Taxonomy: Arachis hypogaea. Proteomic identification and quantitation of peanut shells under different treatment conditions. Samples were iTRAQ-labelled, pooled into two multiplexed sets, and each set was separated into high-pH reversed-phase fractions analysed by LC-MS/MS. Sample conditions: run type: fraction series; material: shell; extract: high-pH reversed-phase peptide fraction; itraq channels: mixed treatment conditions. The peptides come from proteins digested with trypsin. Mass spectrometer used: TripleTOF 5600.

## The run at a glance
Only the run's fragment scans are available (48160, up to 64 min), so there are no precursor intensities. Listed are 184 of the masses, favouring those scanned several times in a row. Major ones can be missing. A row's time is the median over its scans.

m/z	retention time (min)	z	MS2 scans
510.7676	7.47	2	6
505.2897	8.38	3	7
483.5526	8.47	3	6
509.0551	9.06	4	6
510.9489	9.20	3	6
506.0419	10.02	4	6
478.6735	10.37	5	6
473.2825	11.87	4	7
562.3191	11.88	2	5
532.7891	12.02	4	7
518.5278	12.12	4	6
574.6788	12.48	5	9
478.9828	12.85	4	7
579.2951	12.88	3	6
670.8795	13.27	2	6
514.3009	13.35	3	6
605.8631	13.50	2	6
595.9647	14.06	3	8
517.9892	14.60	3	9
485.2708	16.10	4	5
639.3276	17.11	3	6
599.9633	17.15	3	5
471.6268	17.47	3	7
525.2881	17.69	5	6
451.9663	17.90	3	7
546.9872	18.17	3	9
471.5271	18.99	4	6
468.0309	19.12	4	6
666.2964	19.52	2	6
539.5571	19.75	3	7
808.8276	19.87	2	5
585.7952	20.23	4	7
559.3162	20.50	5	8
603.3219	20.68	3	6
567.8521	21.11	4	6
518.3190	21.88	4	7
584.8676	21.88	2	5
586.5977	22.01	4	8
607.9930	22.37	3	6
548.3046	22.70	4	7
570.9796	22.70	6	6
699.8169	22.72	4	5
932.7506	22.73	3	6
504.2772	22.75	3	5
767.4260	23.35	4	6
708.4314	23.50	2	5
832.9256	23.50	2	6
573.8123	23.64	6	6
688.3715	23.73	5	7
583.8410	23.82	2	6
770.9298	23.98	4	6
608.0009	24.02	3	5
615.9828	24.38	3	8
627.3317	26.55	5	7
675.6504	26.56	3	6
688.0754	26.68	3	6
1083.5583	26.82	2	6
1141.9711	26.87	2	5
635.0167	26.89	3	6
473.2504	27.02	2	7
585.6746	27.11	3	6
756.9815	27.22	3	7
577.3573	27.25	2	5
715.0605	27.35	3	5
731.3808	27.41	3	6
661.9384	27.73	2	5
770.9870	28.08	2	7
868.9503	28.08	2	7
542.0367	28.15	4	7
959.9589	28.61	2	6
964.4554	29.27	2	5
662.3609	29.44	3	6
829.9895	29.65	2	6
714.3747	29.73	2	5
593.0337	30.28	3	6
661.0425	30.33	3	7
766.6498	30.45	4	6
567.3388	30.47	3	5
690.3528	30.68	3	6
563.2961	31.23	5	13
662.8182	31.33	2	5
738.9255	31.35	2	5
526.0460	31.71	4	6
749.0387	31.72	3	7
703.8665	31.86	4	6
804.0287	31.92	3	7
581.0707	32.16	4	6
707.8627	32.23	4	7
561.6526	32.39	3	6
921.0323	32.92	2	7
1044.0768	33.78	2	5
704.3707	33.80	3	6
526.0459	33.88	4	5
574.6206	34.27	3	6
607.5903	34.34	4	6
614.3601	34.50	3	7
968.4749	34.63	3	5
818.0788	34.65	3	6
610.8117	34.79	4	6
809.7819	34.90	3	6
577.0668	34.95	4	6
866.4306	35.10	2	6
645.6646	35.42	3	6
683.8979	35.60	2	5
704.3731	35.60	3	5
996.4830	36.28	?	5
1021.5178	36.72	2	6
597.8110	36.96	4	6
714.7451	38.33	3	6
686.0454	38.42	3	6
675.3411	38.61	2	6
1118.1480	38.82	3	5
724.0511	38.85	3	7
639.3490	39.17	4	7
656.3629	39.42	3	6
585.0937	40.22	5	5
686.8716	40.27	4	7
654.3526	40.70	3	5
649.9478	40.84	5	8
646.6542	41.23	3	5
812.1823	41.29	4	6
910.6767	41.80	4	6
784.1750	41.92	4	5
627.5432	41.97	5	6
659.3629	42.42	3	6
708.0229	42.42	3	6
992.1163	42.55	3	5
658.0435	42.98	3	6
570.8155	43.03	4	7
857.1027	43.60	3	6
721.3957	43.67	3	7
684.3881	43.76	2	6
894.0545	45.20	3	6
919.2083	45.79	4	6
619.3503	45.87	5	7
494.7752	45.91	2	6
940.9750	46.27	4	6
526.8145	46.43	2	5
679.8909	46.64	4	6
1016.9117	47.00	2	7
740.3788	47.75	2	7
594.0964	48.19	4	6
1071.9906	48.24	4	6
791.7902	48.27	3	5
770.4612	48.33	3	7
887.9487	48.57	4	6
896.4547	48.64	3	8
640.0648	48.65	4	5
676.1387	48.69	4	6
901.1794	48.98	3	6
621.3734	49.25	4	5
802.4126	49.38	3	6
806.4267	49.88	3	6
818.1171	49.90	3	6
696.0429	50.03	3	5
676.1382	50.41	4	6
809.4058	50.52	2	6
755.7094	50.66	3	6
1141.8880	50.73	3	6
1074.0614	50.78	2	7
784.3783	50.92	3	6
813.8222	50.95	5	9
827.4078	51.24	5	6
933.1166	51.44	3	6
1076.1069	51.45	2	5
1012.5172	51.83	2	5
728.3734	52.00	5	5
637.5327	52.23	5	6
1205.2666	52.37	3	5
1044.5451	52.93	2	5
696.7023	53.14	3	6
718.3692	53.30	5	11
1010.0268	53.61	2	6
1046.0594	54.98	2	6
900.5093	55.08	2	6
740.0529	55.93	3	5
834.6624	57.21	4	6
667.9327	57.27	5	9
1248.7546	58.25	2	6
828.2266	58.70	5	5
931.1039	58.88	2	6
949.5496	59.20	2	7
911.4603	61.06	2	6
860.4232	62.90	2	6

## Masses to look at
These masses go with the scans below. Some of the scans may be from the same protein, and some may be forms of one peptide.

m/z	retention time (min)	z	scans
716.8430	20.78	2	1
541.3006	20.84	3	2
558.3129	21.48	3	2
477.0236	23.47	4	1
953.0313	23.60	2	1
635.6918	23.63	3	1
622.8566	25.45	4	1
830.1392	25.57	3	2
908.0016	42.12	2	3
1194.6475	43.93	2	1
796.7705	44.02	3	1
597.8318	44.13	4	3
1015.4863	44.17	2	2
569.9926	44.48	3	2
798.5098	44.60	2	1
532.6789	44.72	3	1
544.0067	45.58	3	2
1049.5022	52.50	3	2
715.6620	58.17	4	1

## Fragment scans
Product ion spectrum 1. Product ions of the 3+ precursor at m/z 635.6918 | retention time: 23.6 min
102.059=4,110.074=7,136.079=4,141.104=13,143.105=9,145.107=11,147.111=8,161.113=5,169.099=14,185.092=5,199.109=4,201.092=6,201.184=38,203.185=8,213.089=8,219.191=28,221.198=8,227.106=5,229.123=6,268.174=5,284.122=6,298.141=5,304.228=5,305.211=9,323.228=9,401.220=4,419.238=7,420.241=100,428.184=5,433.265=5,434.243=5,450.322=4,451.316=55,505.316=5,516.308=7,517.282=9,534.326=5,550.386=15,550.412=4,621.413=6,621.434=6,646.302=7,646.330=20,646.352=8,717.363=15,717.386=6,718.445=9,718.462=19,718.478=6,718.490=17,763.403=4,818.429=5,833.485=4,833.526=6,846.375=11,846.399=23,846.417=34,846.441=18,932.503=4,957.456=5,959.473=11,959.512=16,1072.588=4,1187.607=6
Labelled peaks: {"y1": 451.32, "y2": 550.39, "y3": 621.43, "y4": 718.48, "b1": 420.24, "b3": 646.33, "b4": 717.36, "b5": 846.42, "b6": 959.51, "b7": 1072.59, "b8": 1187.61, "internal-DPA": 284.12, "internal-PEA": 298.14, "whole tag": 305.21}
Assignment: [iTRAQ8plex]-DPEAELIDPAVK[iTRAQ8plex] (confidence 99%)
Source protein: NAD-dependent epimerase/dehydratase domain-containing protein (Ahy_B03g067632, A0A445A7F0)

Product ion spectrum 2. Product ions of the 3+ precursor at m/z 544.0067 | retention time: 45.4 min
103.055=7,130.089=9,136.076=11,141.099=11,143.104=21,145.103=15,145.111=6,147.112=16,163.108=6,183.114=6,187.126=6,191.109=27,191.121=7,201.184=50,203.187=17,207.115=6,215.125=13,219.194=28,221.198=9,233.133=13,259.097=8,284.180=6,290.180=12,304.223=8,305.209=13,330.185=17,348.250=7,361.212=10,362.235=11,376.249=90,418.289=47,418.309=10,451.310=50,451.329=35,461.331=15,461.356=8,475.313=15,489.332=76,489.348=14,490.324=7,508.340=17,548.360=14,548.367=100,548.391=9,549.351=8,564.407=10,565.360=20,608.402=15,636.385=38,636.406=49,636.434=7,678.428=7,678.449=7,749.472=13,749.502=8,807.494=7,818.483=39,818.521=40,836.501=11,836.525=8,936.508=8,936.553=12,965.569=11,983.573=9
Labelled peaks: {"y1": 451.31, "y2": 548.37, "b1": 376.25, "b2": 489.33, "b3": 636.41, "b4": 749.47, "b5": 836.53, "b6": 983.57, "b5-H2O": 818.52, "b6-H2O": 965.57, "a1": 348.25, "a2": 461.33, "a3": 608.40, "whole tag": 305.21}
Assignment: [iTRAQ8plex]-ALFLSFVPK[iTRAQ8plex] (confidence 99%)
Source protein: a variant or close relative of MI domain-containing protein (Ahy_B01g054119, A0A445ATC1)

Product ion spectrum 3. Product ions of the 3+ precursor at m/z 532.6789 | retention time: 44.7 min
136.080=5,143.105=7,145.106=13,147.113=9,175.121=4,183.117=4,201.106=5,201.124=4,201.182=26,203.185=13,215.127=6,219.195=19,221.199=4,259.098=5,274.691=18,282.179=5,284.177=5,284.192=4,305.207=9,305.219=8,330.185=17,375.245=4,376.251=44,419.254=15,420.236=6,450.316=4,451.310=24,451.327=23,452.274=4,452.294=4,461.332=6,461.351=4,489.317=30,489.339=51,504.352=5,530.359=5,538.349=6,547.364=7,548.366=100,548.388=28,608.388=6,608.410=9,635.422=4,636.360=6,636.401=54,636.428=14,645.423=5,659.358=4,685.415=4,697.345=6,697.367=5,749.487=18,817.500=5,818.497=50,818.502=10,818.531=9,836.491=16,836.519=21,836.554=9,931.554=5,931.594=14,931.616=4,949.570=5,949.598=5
Labelled peaks: {"y1": 451.33, "y2": 548.37, "y2++": 274.69, "b1": 376.25, "b2": 489.34, "b3": 636.40, "b4": 749.49, "b5": 836.52, "b6": 949.60, "y2-H2O": 530.36, "b5-H2O": 818.50, "b6-H2O": 931.59, "a2": 461.33, "a3": 608.41, "internal-LS": 201.12}
Assignment: [iTRAQ8plex]-ALFLSLVPK[iTRAQ8plex] (confidence 99%)
Source protein: MI domain-containing protein (Ahy_B01g054119, A0A445ATC1)

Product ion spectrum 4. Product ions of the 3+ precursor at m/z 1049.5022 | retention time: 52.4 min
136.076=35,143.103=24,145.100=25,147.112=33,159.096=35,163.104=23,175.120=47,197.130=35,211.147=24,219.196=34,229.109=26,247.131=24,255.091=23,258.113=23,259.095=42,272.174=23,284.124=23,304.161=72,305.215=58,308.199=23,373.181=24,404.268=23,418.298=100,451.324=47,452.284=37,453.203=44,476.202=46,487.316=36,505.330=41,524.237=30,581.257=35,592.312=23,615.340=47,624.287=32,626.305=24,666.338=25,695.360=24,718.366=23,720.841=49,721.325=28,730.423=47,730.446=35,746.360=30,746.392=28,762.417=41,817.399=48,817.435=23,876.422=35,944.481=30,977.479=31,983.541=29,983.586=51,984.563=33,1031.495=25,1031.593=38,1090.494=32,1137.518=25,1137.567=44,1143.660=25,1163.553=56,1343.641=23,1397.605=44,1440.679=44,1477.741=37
Labelled peaks: {"y1": 175.12, "y2": 304.16, "y4": 476.20, "y12": 1343.64, "y13": 1440.68, "y13++": 720.84, "b1": 452.28, "b2": 615.34, "b3": 746.39, "b4": 817.44, "internal-PPI": 308.20, "immonium Y": 136.08}
Assignment: [iTRAQ8plex]-FYMAADSYSGIPVPPITQEIADGN[Deamidated]ER (confidence 85%)
Source protein: Serine carboxypeptidase-like (Ahy_A02g007121, A0A445EBI8)

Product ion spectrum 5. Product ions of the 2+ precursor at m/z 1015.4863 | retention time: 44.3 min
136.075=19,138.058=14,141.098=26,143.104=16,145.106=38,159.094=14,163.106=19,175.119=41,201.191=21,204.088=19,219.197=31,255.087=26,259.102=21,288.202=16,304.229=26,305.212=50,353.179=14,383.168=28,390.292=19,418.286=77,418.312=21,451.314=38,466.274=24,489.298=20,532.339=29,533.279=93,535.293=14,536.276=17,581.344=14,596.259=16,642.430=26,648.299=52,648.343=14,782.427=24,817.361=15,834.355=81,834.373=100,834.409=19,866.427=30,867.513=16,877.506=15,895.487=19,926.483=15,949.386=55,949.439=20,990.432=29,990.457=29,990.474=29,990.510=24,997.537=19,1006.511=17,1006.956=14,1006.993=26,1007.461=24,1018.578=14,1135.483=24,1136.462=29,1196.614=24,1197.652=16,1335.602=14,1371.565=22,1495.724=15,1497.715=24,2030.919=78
Labelled peaks: {"y1": 175.12, "y4": 533.28, "y5": 648.30, "y7": 834.37, "y8": 949.39, "y9": 1135.48, "y11": 1335.60, "b4": 782.43, "b7": 1196.61, "b10": 1497.72, "y7-NH3": 817.36, "b5-H2O": 877.51, "precursor-H2O++": 1006.51, "precursor-NH3++": 1006.99, "immonium Y": 136.08, "immonium W": 159.09, "whole tag": 305.21}
Assignment: [iTRAQ8plex]-IYNSLWN[Deamidated]ADDWATR (confidence 98%)
Source protein: Xyloglucan endotransglucosylase/hydrolase (Ahy_B06g084386, A0A444YRT1)

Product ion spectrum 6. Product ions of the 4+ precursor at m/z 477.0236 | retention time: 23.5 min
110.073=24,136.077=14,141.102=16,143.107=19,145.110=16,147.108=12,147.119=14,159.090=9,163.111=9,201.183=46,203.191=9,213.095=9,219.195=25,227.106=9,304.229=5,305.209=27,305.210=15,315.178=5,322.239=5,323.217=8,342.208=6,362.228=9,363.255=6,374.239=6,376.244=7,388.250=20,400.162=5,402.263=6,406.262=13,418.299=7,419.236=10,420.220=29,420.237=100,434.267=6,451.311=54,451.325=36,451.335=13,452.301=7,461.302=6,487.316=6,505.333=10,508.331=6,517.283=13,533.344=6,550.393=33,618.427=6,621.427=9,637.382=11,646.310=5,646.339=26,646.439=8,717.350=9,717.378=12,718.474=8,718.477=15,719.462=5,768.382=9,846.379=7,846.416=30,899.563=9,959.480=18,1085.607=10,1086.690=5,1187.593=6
The same neutral mass as scan 1, at another charge and at about the same time. Recurring here: that scan's b3, b4, b5, b8, y1, y2, y3 and y4.
Labelled peaks: {"y1": 451.31, "y2": 550.39, "y3": 621.43, "y4": 718.48, "b1": 420.24, "b2": 517.28, "b3": 646.34, "b4": 717.38, "b5": 846.42, "b6": 959.48, "b8": 1187.59, "whole tag": 305.21}
Assignment: [iTRAQ8plex]-DPEAELIDPAVK[iTRAQ8plex] (confidence 99%)
Source protein: NAD-dependent epimerase/dehydratase domain-containing protein (Ahy_B03g067632, A0A445A7F0)

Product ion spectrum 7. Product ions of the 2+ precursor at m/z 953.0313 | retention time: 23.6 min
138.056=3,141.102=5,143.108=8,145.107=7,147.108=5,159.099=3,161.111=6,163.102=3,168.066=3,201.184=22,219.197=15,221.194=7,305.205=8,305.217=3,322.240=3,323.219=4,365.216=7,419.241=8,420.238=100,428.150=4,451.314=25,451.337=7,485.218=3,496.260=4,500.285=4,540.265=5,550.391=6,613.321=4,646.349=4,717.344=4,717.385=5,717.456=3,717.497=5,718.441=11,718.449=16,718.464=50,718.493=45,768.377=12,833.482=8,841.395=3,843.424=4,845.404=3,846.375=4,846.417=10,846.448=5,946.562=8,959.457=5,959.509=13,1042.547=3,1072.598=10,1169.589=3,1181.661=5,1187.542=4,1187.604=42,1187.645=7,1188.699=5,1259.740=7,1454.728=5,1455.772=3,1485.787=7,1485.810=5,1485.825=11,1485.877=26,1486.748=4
Same neutral mass as scan 1, in a different charge state and at about the same time. The peaks in common include scan 1's b1, b5, b6, b7, b8, y1, y2 and y4.
Labelled peaks: {"y1": 451.31, "y2": 550.39, "y4": 718.46, "y8": 1188.70, "y9": 1259.74, "y11": 1485.83, "b1": 420.24, "b4": 717.39, "b5": 846.42, "b6": 959.51, "b7": 1072.60, "b8": 1187.60, "b8-H2O": 1169.59, "internal-PEAEL": 540.27}
Assignment: [iTRAQ8plex]-DPEAELIDPAVK[iTRAQ8plex] (confidence 99%)
Source protein: NAD-dependent epimerase/dehydratase domain-containing protein (Ahy_B03g067632, A0A445A7F0)

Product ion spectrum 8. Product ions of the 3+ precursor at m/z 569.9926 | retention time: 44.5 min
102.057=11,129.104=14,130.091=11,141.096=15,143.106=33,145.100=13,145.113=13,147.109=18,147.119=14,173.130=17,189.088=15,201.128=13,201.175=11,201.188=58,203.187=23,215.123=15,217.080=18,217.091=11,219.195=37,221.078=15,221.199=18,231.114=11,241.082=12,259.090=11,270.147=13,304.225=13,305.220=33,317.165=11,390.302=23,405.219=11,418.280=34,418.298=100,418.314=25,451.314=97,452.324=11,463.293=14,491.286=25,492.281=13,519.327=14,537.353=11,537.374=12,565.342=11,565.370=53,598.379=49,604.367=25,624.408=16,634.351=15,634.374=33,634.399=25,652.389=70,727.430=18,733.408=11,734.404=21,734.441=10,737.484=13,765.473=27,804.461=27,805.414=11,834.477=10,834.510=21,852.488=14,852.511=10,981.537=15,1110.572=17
Labelled peaks: {"y1": 451.31, "y2": 598.38, "y3": 727.43, "b1": 418.30, "b2": 565.37, "b3": 652.39, "b4": 765.47, "b5": 852.51, "b6": 981.54, "b7": 1110.57, "b3-H2O": 634.37, "b5-H2O": 834.51, "a1": 390.30, "a2": 537.37, "a3": 624.41, "a4": 737.48}
Assignment: [iTRAQ8plex]-LFSLSEEFK[iTRAQ8plex] (confidence 99%)
Source protein: RNA helicase (Ahy_A02g005841, A0A445E8L3)

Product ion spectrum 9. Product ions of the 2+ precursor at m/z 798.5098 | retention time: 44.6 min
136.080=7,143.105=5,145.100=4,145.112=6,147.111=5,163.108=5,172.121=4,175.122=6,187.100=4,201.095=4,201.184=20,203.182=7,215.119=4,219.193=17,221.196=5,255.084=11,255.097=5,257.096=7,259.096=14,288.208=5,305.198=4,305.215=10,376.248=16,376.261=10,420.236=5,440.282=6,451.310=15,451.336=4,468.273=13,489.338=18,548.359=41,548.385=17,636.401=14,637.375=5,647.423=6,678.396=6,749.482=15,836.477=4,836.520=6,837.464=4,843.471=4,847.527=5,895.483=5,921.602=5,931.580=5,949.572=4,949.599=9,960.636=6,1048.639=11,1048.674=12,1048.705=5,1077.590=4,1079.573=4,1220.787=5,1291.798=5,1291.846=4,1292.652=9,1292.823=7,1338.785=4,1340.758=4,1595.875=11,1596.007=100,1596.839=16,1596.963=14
Same neutral mass as scan 3, at another charge and at about the same time. Recurring here: scan 3's b1, b2, b3, b4, b5 and b6.
Labelled peaks: {"y1": 451.31, "y6": 960.64, "y8": 1220.79, "b1": 376.25, "b2": 489.34, "b3": 636.40, "b4": 749.48, "b5": 836.52, "b6": 949.60, "b7": 1048.67, "b6-H2O": 931.58, "a6": 921.60}
Assignment: [iTRAQ8plex]-ALFLSLVPK[iTRAQ8plex] (confidence 99%)
Source protein: MI domain-containing protein (Ahy_B01g054119, A0A445ATC1)

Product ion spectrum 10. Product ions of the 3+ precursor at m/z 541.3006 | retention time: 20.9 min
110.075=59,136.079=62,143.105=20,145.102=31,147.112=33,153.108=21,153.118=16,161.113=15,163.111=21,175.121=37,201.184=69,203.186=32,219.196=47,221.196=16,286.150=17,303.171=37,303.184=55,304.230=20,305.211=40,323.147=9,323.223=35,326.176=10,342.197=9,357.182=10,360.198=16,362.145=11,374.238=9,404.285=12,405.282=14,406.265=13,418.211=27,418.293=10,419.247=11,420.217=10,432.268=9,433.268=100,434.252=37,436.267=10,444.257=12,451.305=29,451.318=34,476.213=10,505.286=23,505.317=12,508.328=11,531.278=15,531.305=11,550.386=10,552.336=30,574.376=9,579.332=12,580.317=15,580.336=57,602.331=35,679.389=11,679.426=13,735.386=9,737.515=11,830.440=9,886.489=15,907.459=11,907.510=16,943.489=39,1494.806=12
Labelled peaks: {"y1": 175.12, "y2": 303.18, "y3": 418.21, "y5": 602.33, "y8": 886.49, "y9": 943.49, "b1": 433.27, "b2": 580.34, "b3": 679.43, "b6": 907.51, "y2-NH3": 286.15, "a1": 405.28, "a2": 552.34, "internal-LDQ": 357.18}
Assignment: [iTRAQ8plex]-QFVGGNLALDQR (confidence 99%)
Source protein: RNA helicase (Ahy_A02g005841, A0A445E8L3)

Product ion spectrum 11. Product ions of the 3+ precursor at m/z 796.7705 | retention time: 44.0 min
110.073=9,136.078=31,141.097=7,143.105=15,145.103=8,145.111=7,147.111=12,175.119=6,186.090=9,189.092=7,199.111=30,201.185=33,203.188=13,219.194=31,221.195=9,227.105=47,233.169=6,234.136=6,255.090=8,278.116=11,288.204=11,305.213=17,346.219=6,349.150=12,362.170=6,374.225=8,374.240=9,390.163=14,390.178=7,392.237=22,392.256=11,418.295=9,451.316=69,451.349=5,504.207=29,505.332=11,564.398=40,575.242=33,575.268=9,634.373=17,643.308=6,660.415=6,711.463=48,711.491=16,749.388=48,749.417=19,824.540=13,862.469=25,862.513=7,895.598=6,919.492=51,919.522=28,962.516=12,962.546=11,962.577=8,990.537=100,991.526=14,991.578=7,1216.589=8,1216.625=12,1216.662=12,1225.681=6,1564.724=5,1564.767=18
Labelled peaks: {"y1": 451.32, "y2": 564.40, "y3": 711.46, "y4": 824.54, "y5": 895.60, "b1": 392.24, "b2": 505.33, "b3": 634.37, "b4": 749.39, "b5": 862.47, "b6": 919.49, "b7": 990.54, "b9": 1216.63, "b12": 1564.77, "internal-YNA": 349.15, "internal-IFL": 374.24, "internal-PEY": 390.16, "internal-PEYN": 504.21, "internal-PEYNA": 575.24, "immonium Y": 136.08, "whole tag": 305.21}
Assignment: [iTRAQ8plex]-SLEDLGAPEYNAIFLK[iTRAQ8plex] (confidence 99%)
Source protein: MI domain-containing protein (Ahy_B01g054119, A0A445ATC1)

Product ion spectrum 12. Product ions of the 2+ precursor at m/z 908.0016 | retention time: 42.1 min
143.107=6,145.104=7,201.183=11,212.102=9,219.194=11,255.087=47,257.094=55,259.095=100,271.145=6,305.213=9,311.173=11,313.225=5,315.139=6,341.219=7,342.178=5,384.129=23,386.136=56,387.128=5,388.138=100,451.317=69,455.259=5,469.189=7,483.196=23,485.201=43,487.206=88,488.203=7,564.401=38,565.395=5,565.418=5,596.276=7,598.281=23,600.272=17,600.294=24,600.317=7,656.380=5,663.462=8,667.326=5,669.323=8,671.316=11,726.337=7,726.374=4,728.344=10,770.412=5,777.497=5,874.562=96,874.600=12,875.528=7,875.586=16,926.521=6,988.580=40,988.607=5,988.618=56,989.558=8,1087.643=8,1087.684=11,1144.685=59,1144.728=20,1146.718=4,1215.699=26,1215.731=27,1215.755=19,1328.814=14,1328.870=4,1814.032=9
Labelled peaks: none
Assignment: no reliable match

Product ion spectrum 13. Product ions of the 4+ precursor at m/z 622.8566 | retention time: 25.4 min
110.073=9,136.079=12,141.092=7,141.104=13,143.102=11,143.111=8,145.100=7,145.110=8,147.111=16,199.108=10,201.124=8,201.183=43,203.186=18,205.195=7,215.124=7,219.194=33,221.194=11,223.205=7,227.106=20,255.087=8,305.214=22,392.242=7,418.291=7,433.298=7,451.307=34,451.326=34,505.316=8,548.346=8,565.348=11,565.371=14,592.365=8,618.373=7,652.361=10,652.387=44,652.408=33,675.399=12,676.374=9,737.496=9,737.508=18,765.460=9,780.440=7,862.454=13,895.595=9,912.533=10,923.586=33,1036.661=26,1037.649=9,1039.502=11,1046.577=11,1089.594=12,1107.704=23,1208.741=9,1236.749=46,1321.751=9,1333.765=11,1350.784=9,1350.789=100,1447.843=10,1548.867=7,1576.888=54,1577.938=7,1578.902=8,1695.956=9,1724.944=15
Labelled peaks: {"y3": 652.39, "y5": 912.53, "b1": 737.51, "b2": 923.59, "b3": 1036.66, "b4": 1107.70, "b5": 1236.75, "b6": 1350.79, "b7": 1447.84, "b8": 1576.89, "b6-NH3": 1333.77, "b8-NH3++": 780.44, "a2": 895.60, "internal-LS": 201.12}
Assignment: [iTRAQ8plex]-K[iTRAQ8plex]WLAENPEFLSNK[iTRAQ8plex] (confidence 99%)
Source protein: Serine carboxypeptidase-like (Ahy_A02g007121, A0A445EBI8)

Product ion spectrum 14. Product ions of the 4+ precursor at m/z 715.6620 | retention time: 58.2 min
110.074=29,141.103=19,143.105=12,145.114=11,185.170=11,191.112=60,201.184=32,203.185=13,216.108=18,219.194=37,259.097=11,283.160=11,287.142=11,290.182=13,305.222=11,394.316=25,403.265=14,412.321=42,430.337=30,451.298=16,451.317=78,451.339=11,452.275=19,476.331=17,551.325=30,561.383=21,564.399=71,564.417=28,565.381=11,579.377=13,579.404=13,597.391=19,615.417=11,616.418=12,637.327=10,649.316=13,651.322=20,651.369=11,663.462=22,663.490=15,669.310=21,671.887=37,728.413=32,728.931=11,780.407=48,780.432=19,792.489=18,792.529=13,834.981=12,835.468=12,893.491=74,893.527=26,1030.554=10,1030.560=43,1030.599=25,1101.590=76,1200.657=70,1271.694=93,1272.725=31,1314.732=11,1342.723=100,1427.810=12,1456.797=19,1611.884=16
Labelled peaks: {"y1": 451.32, "y2": 564.40, "y3": 663.46, "b1": 452.28, "b4": 651.37, "b5": 780.43, "b6": 893.49, "b7": 1030.56, "b8": 1101.59, "b9": 1200.66, "b10": 1271.69, "b11": 1342.72, "b11++": 671.89, "b12++": 728.41, "b14": 1611.88, "b15++": 834.98, "a11": 1314.73, "immonium H": 110.07}
Assignment: [iTRAQ8plex]-FGAAELHAVAALVGGIASQEVIK[iTRAQ8plex] (confidence 99%)
Source protein: NEDD8-activating enzyme E1 regulatory subunit (Ahy_B03g067133, A0A445A5W6)

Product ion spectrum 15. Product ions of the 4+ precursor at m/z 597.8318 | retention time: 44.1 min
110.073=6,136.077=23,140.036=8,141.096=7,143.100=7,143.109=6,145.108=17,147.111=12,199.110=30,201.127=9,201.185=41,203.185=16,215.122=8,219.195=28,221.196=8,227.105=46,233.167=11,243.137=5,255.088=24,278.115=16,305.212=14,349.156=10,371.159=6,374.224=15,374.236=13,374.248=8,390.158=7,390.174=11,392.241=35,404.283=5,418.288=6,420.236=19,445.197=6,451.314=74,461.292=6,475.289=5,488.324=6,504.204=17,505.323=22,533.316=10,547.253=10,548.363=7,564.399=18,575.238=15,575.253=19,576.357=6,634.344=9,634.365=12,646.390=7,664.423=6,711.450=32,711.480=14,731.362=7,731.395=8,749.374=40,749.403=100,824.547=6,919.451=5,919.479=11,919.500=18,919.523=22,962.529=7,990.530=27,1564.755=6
The same neutral mass as scan 11, in a different charge state and at about the same time. Shared peaks include that scan's b3, b4, b6, b7, b12, y1, y2 and y4.
Labelled peaks: {"y1": 451.31, "y2": 564.40, "y3": 711.48, "y4": 824.55, "b1": 392.24, "b2": 505.32, "b3": 634.37, "b4": 749.40, "b6": 919.50, "b7": 990.53, "b12": 1564.76, "b4-H2O": 731.40, "internal-PEYN": 504.20, "internal-PEYNA": 575.24, "immonium Y": 136.08, "whole tag": 305.21}
Assignment: [iTRAQ8plex]-SLEDLGAPEYNAIFLK[iTRAQ8plex] (confidence 99%)
Source protein: MI domain-containing protein (Ahy_B01g054119, A0A445ATC1)

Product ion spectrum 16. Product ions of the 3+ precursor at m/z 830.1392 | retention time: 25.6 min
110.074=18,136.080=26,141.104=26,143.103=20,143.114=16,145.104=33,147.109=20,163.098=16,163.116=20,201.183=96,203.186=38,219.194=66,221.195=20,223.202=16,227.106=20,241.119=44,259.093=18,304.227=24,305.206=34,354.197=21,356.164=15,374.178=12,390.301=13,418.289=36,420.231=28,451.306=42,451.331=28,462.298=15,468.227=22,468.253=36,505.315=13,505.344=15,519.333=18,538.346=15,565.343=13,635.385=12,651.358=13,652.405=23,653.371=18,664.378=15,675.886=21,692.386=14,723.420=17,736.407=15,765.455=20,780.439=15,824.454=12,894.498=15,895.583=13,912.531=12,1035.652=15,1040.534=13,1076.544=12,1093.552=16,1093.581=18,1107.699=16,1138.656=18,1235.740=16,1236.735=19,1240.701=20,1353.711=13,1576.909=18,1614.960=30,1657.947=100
The same neutral mass as scan 13, in a different charge state and at about the same time. Shared peaks include that scan's b4, b5, b8 and y5.
Labelled peaks: {"y3": 652.41, "y5": 912.53, "y7": 1138.66, "b2++": 462.30, "b4": 1107.70, "b5": 1236.74, "b8": 1576.91, "b8-NH3++": 780.44, "a2": 895.58}
Assignment: [iTRAQ8plex]-K[iTRAQ8plex]WLAENPEFLSNK[iTRAQ8plex] (confidence 90%)
Source protein: Serine carboxypeptidase-like (Ahy_A02g007121, A0A445EBI8)

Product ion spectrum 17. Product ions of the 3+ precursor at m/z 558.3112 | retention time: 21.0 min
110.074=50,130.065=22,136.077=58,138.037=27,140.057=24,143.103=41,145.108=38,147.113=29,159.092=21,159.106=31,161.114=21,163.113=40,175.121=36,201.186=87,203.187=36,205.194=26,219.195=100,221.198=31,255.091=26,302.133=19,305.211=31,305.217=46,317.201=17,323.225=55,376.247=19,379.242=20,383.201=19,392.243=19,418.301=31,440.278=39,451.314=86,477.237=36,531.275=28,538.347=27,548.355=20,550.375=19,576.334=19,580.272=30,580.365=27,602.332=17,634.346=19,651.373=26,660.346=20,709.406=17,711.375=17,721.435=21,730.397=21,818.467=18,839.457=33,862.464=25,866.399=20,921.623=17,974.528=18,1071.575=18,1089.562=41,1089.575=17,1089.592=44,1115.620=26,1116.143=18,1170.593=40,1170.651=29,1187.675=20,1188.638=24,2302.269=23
Labelled peaks: none
Assignment: no reliable match

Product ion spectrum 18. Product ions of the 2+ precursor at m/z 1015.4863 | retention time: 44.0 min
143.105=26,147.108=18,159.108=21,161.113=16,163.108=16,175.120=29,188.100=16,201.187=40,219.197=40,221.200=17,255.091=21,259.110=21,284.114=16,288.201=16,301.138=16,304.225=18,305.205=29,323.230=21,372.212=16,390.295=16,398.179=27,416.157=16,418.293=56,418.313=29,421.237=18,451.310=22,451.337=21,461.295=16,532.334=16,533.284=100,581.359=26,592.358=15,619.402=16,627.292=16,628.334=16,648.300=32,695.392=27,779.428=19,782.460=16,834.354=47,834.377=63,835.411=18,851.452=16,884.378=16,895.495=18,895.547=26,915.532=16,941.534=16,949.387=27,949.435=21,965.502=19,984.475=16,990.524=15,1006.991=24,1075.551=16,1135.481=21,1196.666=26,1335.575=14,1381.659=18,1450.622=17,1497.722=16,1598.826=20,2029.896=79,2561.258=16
The same precursor as scan 5 and at about the same time. Recurring here: scan 5's b10, y1, y4, y5, y7, y8, y9 and y11.
Labelled peaks: {"y1": 175.12, "y4": 533.28, "y5": 648.30, "y7": 834.38, "y8": 949.39, "y9": 1135.48, "y11": 1335.58, "b1": 418.29, "b2": 581.36, "b3": 695.39, "b10": 1497.72, "a1": 390.30, "precursor-NH3++": 1006.99}
Assignment: [iTRAQ8plex]-IYNSLWN[Deamidated]ADDWATR (confidence 99%)
Source protein: Xyloglucan endotransglucosylase/hydrolase (Ahy_B06g084386, A0A444YRT1)

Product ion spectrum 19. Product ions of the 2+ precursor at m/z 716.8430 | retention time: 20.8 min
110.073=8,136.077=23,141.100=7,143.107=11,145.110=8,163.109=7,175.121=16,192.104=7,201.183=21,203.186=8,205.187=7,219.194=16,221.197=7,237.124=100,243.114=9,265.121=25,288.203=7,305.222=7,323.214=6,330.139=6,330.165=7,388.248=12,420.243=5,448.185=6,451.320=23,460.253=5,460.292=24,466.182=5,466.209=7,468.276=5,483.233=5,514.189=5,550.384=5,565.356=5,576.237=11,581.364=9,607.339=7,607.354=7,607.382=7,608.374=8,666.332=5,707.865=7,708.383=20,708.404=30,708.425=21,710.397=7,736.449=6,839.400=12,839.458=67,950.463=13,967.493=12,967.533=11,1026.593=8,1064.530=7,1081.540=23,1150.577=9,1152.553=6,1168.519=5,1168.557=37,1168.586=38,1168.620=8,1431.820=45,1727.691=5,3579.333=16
Labelled peaks: {"y1": 175.12, "y2": 288.20, "y4": 460.29, "y5": 607.35, "y6": 708.40, "y7": 839.46, "y8": 967.49, "y9": 1081.54, "y10": 1168.59, "y11++": 666.33, "b2": 265.12, "y8-NH3": 950.46, "y9-NH3": 1064.53, "y10-H2O": 1150.58, "b4-H2O": 448.19, "b5-H2O": 576.24, "a2": 237.12, "immonium Y": 136.08}
Assignment: TYSNQMTFATIR (confidence 99%)
Source protein: Serine carboxypeptidase-like (Ahy_A02g007121, A0A445EBI8)

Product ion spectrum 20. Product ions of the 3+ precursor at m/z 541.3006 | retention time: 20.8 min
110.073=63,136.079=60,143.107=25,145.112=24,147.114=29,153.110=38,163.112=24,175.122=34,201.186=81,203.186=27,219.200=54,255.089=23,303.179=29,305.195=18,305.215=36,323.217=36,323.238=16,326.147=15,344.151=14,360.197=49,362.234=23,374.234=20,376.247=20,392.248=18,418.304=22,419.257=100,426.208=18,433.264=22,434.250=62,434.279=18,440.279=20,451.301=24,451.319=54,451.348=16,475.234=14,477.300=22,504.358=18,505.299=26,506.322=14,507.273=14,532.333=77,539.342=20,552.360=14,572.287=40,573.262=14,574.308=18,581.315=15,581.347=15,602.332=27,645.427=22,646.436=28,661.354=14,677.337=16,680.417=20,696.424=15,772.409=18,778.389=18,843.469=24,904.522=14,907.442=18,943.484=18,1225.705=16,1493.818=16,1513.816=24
Same precursor as scan 10 and at about the same time. Recurring here: that scan's b1, y1, y2, y5 and y9.
Labelled peaks: {"y1": 175.12, "y2": 303.18, "y5": 602.33, "y9": 943.48, "b1": 433.26, "whole tag": 305.22}
Assignment: [iTRAQ8plex]-QFVGGNLALDQR (confidence 55%)
Source protein: RNA helicase (Ahy_A02g005841, A0A445E8L3), if the peptide is right

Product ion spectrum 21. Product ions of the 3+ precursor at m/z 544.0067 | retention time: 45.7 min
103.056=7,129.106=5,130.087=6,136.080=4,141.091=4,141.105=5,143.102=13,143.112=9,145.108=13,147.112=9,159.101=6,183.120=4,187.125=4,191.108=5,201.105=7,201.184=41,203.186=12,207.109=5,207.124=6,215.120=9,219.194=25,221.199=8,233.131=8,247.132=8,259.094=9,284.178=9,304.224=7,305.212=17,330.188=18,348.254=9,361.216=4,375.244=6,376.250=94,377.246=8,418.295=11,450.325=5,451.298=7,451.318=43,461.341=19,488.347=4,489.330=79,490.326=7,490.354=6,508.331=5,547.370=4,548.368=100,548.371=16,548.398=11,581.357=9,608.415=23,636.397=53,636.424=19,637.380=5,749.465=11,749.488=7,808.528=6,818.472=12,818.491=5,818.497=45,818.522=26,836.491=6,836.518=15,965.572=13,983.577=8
Same precursor as scan 2 and at about the same time. Shared peaks include that scan's b1, b2, b3, b4, b5, y1 and y2.
Labelled peaks: {"y1": 451.32, "y2": 548.37, "b1": 376.25, "b2": 489.33, "b3": 636.40, "b4": 749.49, "b5": 836.52, "b6-H2O": 965.57, "a1": 348.25, "a2": 461.34, "a5": 808.53, "whole tag": 305.21}
Assignment: [iTRAQ8plex]-ALFLSFVPK[iTRAQ8plex] (confidence 99%)
Source protein: a variant or close relative of MI domain-containing protein (Ahy_B01g054119, A0A445ATC1)

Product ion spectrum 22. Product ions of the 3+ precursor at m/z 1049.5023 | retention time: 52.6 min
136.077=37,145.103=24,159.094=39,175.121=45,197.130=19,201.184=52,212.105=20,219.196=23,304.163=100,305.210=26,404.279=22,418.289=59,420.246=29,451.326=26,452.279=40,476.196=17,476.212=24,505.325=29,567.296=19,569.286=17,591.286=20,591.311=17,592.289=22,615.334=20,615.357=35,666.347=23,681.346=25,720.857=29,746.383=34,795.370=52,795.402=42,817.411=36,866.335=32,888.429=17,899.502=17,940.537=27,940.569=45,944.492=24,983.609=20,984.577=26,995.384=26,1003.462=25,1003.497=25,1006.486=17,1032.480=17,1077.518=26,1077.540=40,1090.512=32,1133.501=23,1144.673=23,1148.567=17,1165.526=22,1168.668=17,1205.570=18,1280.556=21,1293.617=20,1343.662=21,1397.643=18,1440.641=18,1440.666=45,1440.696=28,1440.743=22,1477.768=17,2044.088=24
The same precursor as scan 4 and at about the same time. Shared peaks include scan 4's b2, b3, y1, y2, y4, y12, y13 and y13++.
Labelled peaks: {"y1": 175.12, "y2": 304.16, "y4": 476.21, "y9": 1032.48, "y10": 1133.50, "y12": 1343.66, "y13": 1440.70, "y13++": 720.86, "b1": 452.28, "b2": 615.33, "b3": 746.38, "b4": 817.41, "b6": 1003.50, "b7": 1090.51, "b10": 1397.64, "internal-PPITQE": 666.35, "immonium Y": 136.08}
Assignment: [iTRAQ8plex]-FYMAADSYSGIPVPPITQEIADGN[Deamidated]ER (confidence 98%)
Source protein: Serine carboxypeptidase-like (Ahy_A02g007121, A0A445EBI8)

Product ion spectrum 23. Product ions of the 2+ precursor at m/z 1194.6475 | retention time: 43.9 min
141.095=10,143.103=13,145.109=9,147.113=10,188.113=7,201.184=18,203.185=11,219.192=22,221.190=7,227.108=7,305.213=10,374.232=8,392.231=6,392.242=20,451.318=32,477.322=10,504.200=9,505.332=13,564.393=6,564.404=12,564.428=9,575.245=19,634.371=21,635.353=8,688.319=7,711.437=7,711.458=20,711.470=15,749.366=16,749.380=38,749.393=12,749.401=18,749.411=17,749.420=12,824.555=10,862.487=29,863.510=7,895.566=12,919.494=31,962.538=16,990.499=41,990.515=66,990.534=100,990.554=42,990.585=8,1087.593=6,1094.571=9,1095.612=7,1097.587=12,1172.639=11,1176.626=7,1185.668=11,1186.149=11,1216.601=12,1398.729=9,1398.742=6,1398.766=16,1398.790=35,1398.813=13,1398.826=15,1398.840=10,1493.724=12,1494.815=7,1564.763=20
Same neutral mass as scan 11, at another charge and at about the same time. The peaks in common include scan 11's b5, b6, b7, b12, y1, y2, y3 and y4.
Labelled peaks: {"y1": 451.32, "y2": 564.40, "y3": 711.47, "y4": 824.56, "y9": 1398.79, "b1": 392.24, "b2": 505.33, "b3": 634.37, "b4": 749.40, "b5": 862.49, "b6": 919.49, "b7": 990.53, "b8": 1087.59, "b11": 1493.72, "b12": 1564.76, "precursor-H2O++": 1185.67, "precursor-NH3++": 1186.15, "internal-PEYNA": 575.25, "whole tag": 305.21}
Assignment: [iTRAQ8plex]-SLEDLGAPEYNAIFLK[iTRAQ8plex] (confidence 99%)
Source protein: MI domain-containing protein (Ahy_B01g054119, A0A445ATC1)

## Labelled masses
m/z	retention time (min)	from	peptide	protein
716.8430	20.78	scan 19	TYSNQMTFATIR	Serine carboxypeptidase-like (A0A445EBI8)
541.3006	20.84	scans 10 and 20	[iTRAQ8plex]-QFVGGNLALDQR	RNA helicase (A0A445E8L3)
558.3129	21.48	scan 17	no label	-
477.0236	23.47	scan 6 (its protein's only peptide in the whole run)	[iTRAQ8plex]-DPEAELIDPAVK[iTRAQ8plex]	NAD-dependent epimerase/dehydratase domain-containing protein (A0A445A7F0) (rests on one peptide)
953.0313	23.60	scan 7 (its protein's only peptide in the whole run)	[iTRAQ8plex]-DPEAELIDPAVK[iTRAQ8plex]	NAD-dependent epimerase/dehydratase domain-containing protein (A0A445A7F0) (rests on one peptide)
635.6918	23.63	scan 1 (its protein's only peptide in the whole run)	[iTRAQ8plex]-DPEAELIDPAVK[iTRAQ8plex]	NAD-dependent epimerase/dehydratase domain-containing protein (A0A445A7F0) (rests on one peptide)
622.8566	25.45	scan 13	[iTRAQ8plex]-K[iTRAQ8plex]WLAENPEFLSNK[iTRAQ8plex]	Serine carboxypeptidase-like (A0A445EBI8)
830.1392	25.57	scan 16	[iTRAQ8plex]-K[iTRAQ8plex]WLAENPEFLSNK[iTRAQ8plex]	Serine carboxypeptidase-like (A0A445EBI8)
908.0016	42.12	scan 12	no label	-
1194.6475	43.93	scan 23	[iTRAQ8plex]-SLEDLGAPEYNAIFLK[iTRAQ8plex]	MI domain-containing protein (A0A445ATC1)
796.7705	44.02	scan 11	[iTRAQ8plex]-SLEDLGAPEYNAIFLK[iTRAQ8plex]	MI domain-containing protein (A0A445ATC1)
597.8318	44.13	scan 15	[iTRAQ8plex]-SLEDLGAPEYNAIFLK[iTRAQ8plex]	MI domain-containing protein (A0A445ATC1)
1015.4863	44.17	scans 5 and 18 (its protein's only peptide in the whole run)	[iTRAQ8plex]-IYNSLWN[Deamidated]ADDWATR	Xyloglucan endotransglucosylase/hydrolase (A0A444YRT1) (rests on one peptide)
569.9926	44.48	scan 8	[iTRAQ8plex]-LFSLSEEFK[iTRAQ8plex]	RNA helicase (A0A445E8L3)
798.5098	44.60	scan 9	[iTRAQ8plex]-ALFLSLVPK[iTRAQ8plex]	MI domain-containing protein (A0A445ATC1)
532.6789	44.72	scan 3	[iTRAQ8plex]-ALFLSLVPK[iTRAQ8plex]	MI domain-containing protein (A0A445ATC1)
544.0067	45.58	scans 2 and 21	[iTRAQ8plex]-ALFLSFVPK[iTRAQ8plex]	a variant or close relative of MI domain-containing protein (A0A445ATC1)
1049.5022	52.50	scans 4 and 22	[iTRAQ8plex]-FYMAADSYSGIPVPPITQEIADGN[Deamidated]ER	Serine carboxypeptidase-like (A0A445EBI8)
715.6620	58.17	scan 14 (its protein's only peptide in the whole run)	[iTRAQ8plex]-FGAAELHAVAALVGGIASQEVIK[iTRAQ8plex]	NEDD8-activating enzyme E1 regulatory subunit (A0A445A5W6) (rests on one peptide)

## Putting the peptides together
- Scans 2, 3, 9, 11, 15, 21 and 23: 3 peptides of MI domain-containing protein (Ahy_B01g054119, A0A445ATC1) or of its close relatives.
- Scans 4, 13, 16, 19 and 22: 3 peptides of Serine carboxypeptidase-like (Ahy_A02g007121, A0A445EBI8). These scans cover residues 166-204 and 431-442 of its 469 residues.
- Scans 8 and 10: 2 peptides of RNA helicase (Ahy_A02g005841, A0A445E8L3). These scans cover residues 1051-1059 and 2011-2022 of its 2252 residues. Scan 20 may belong here too.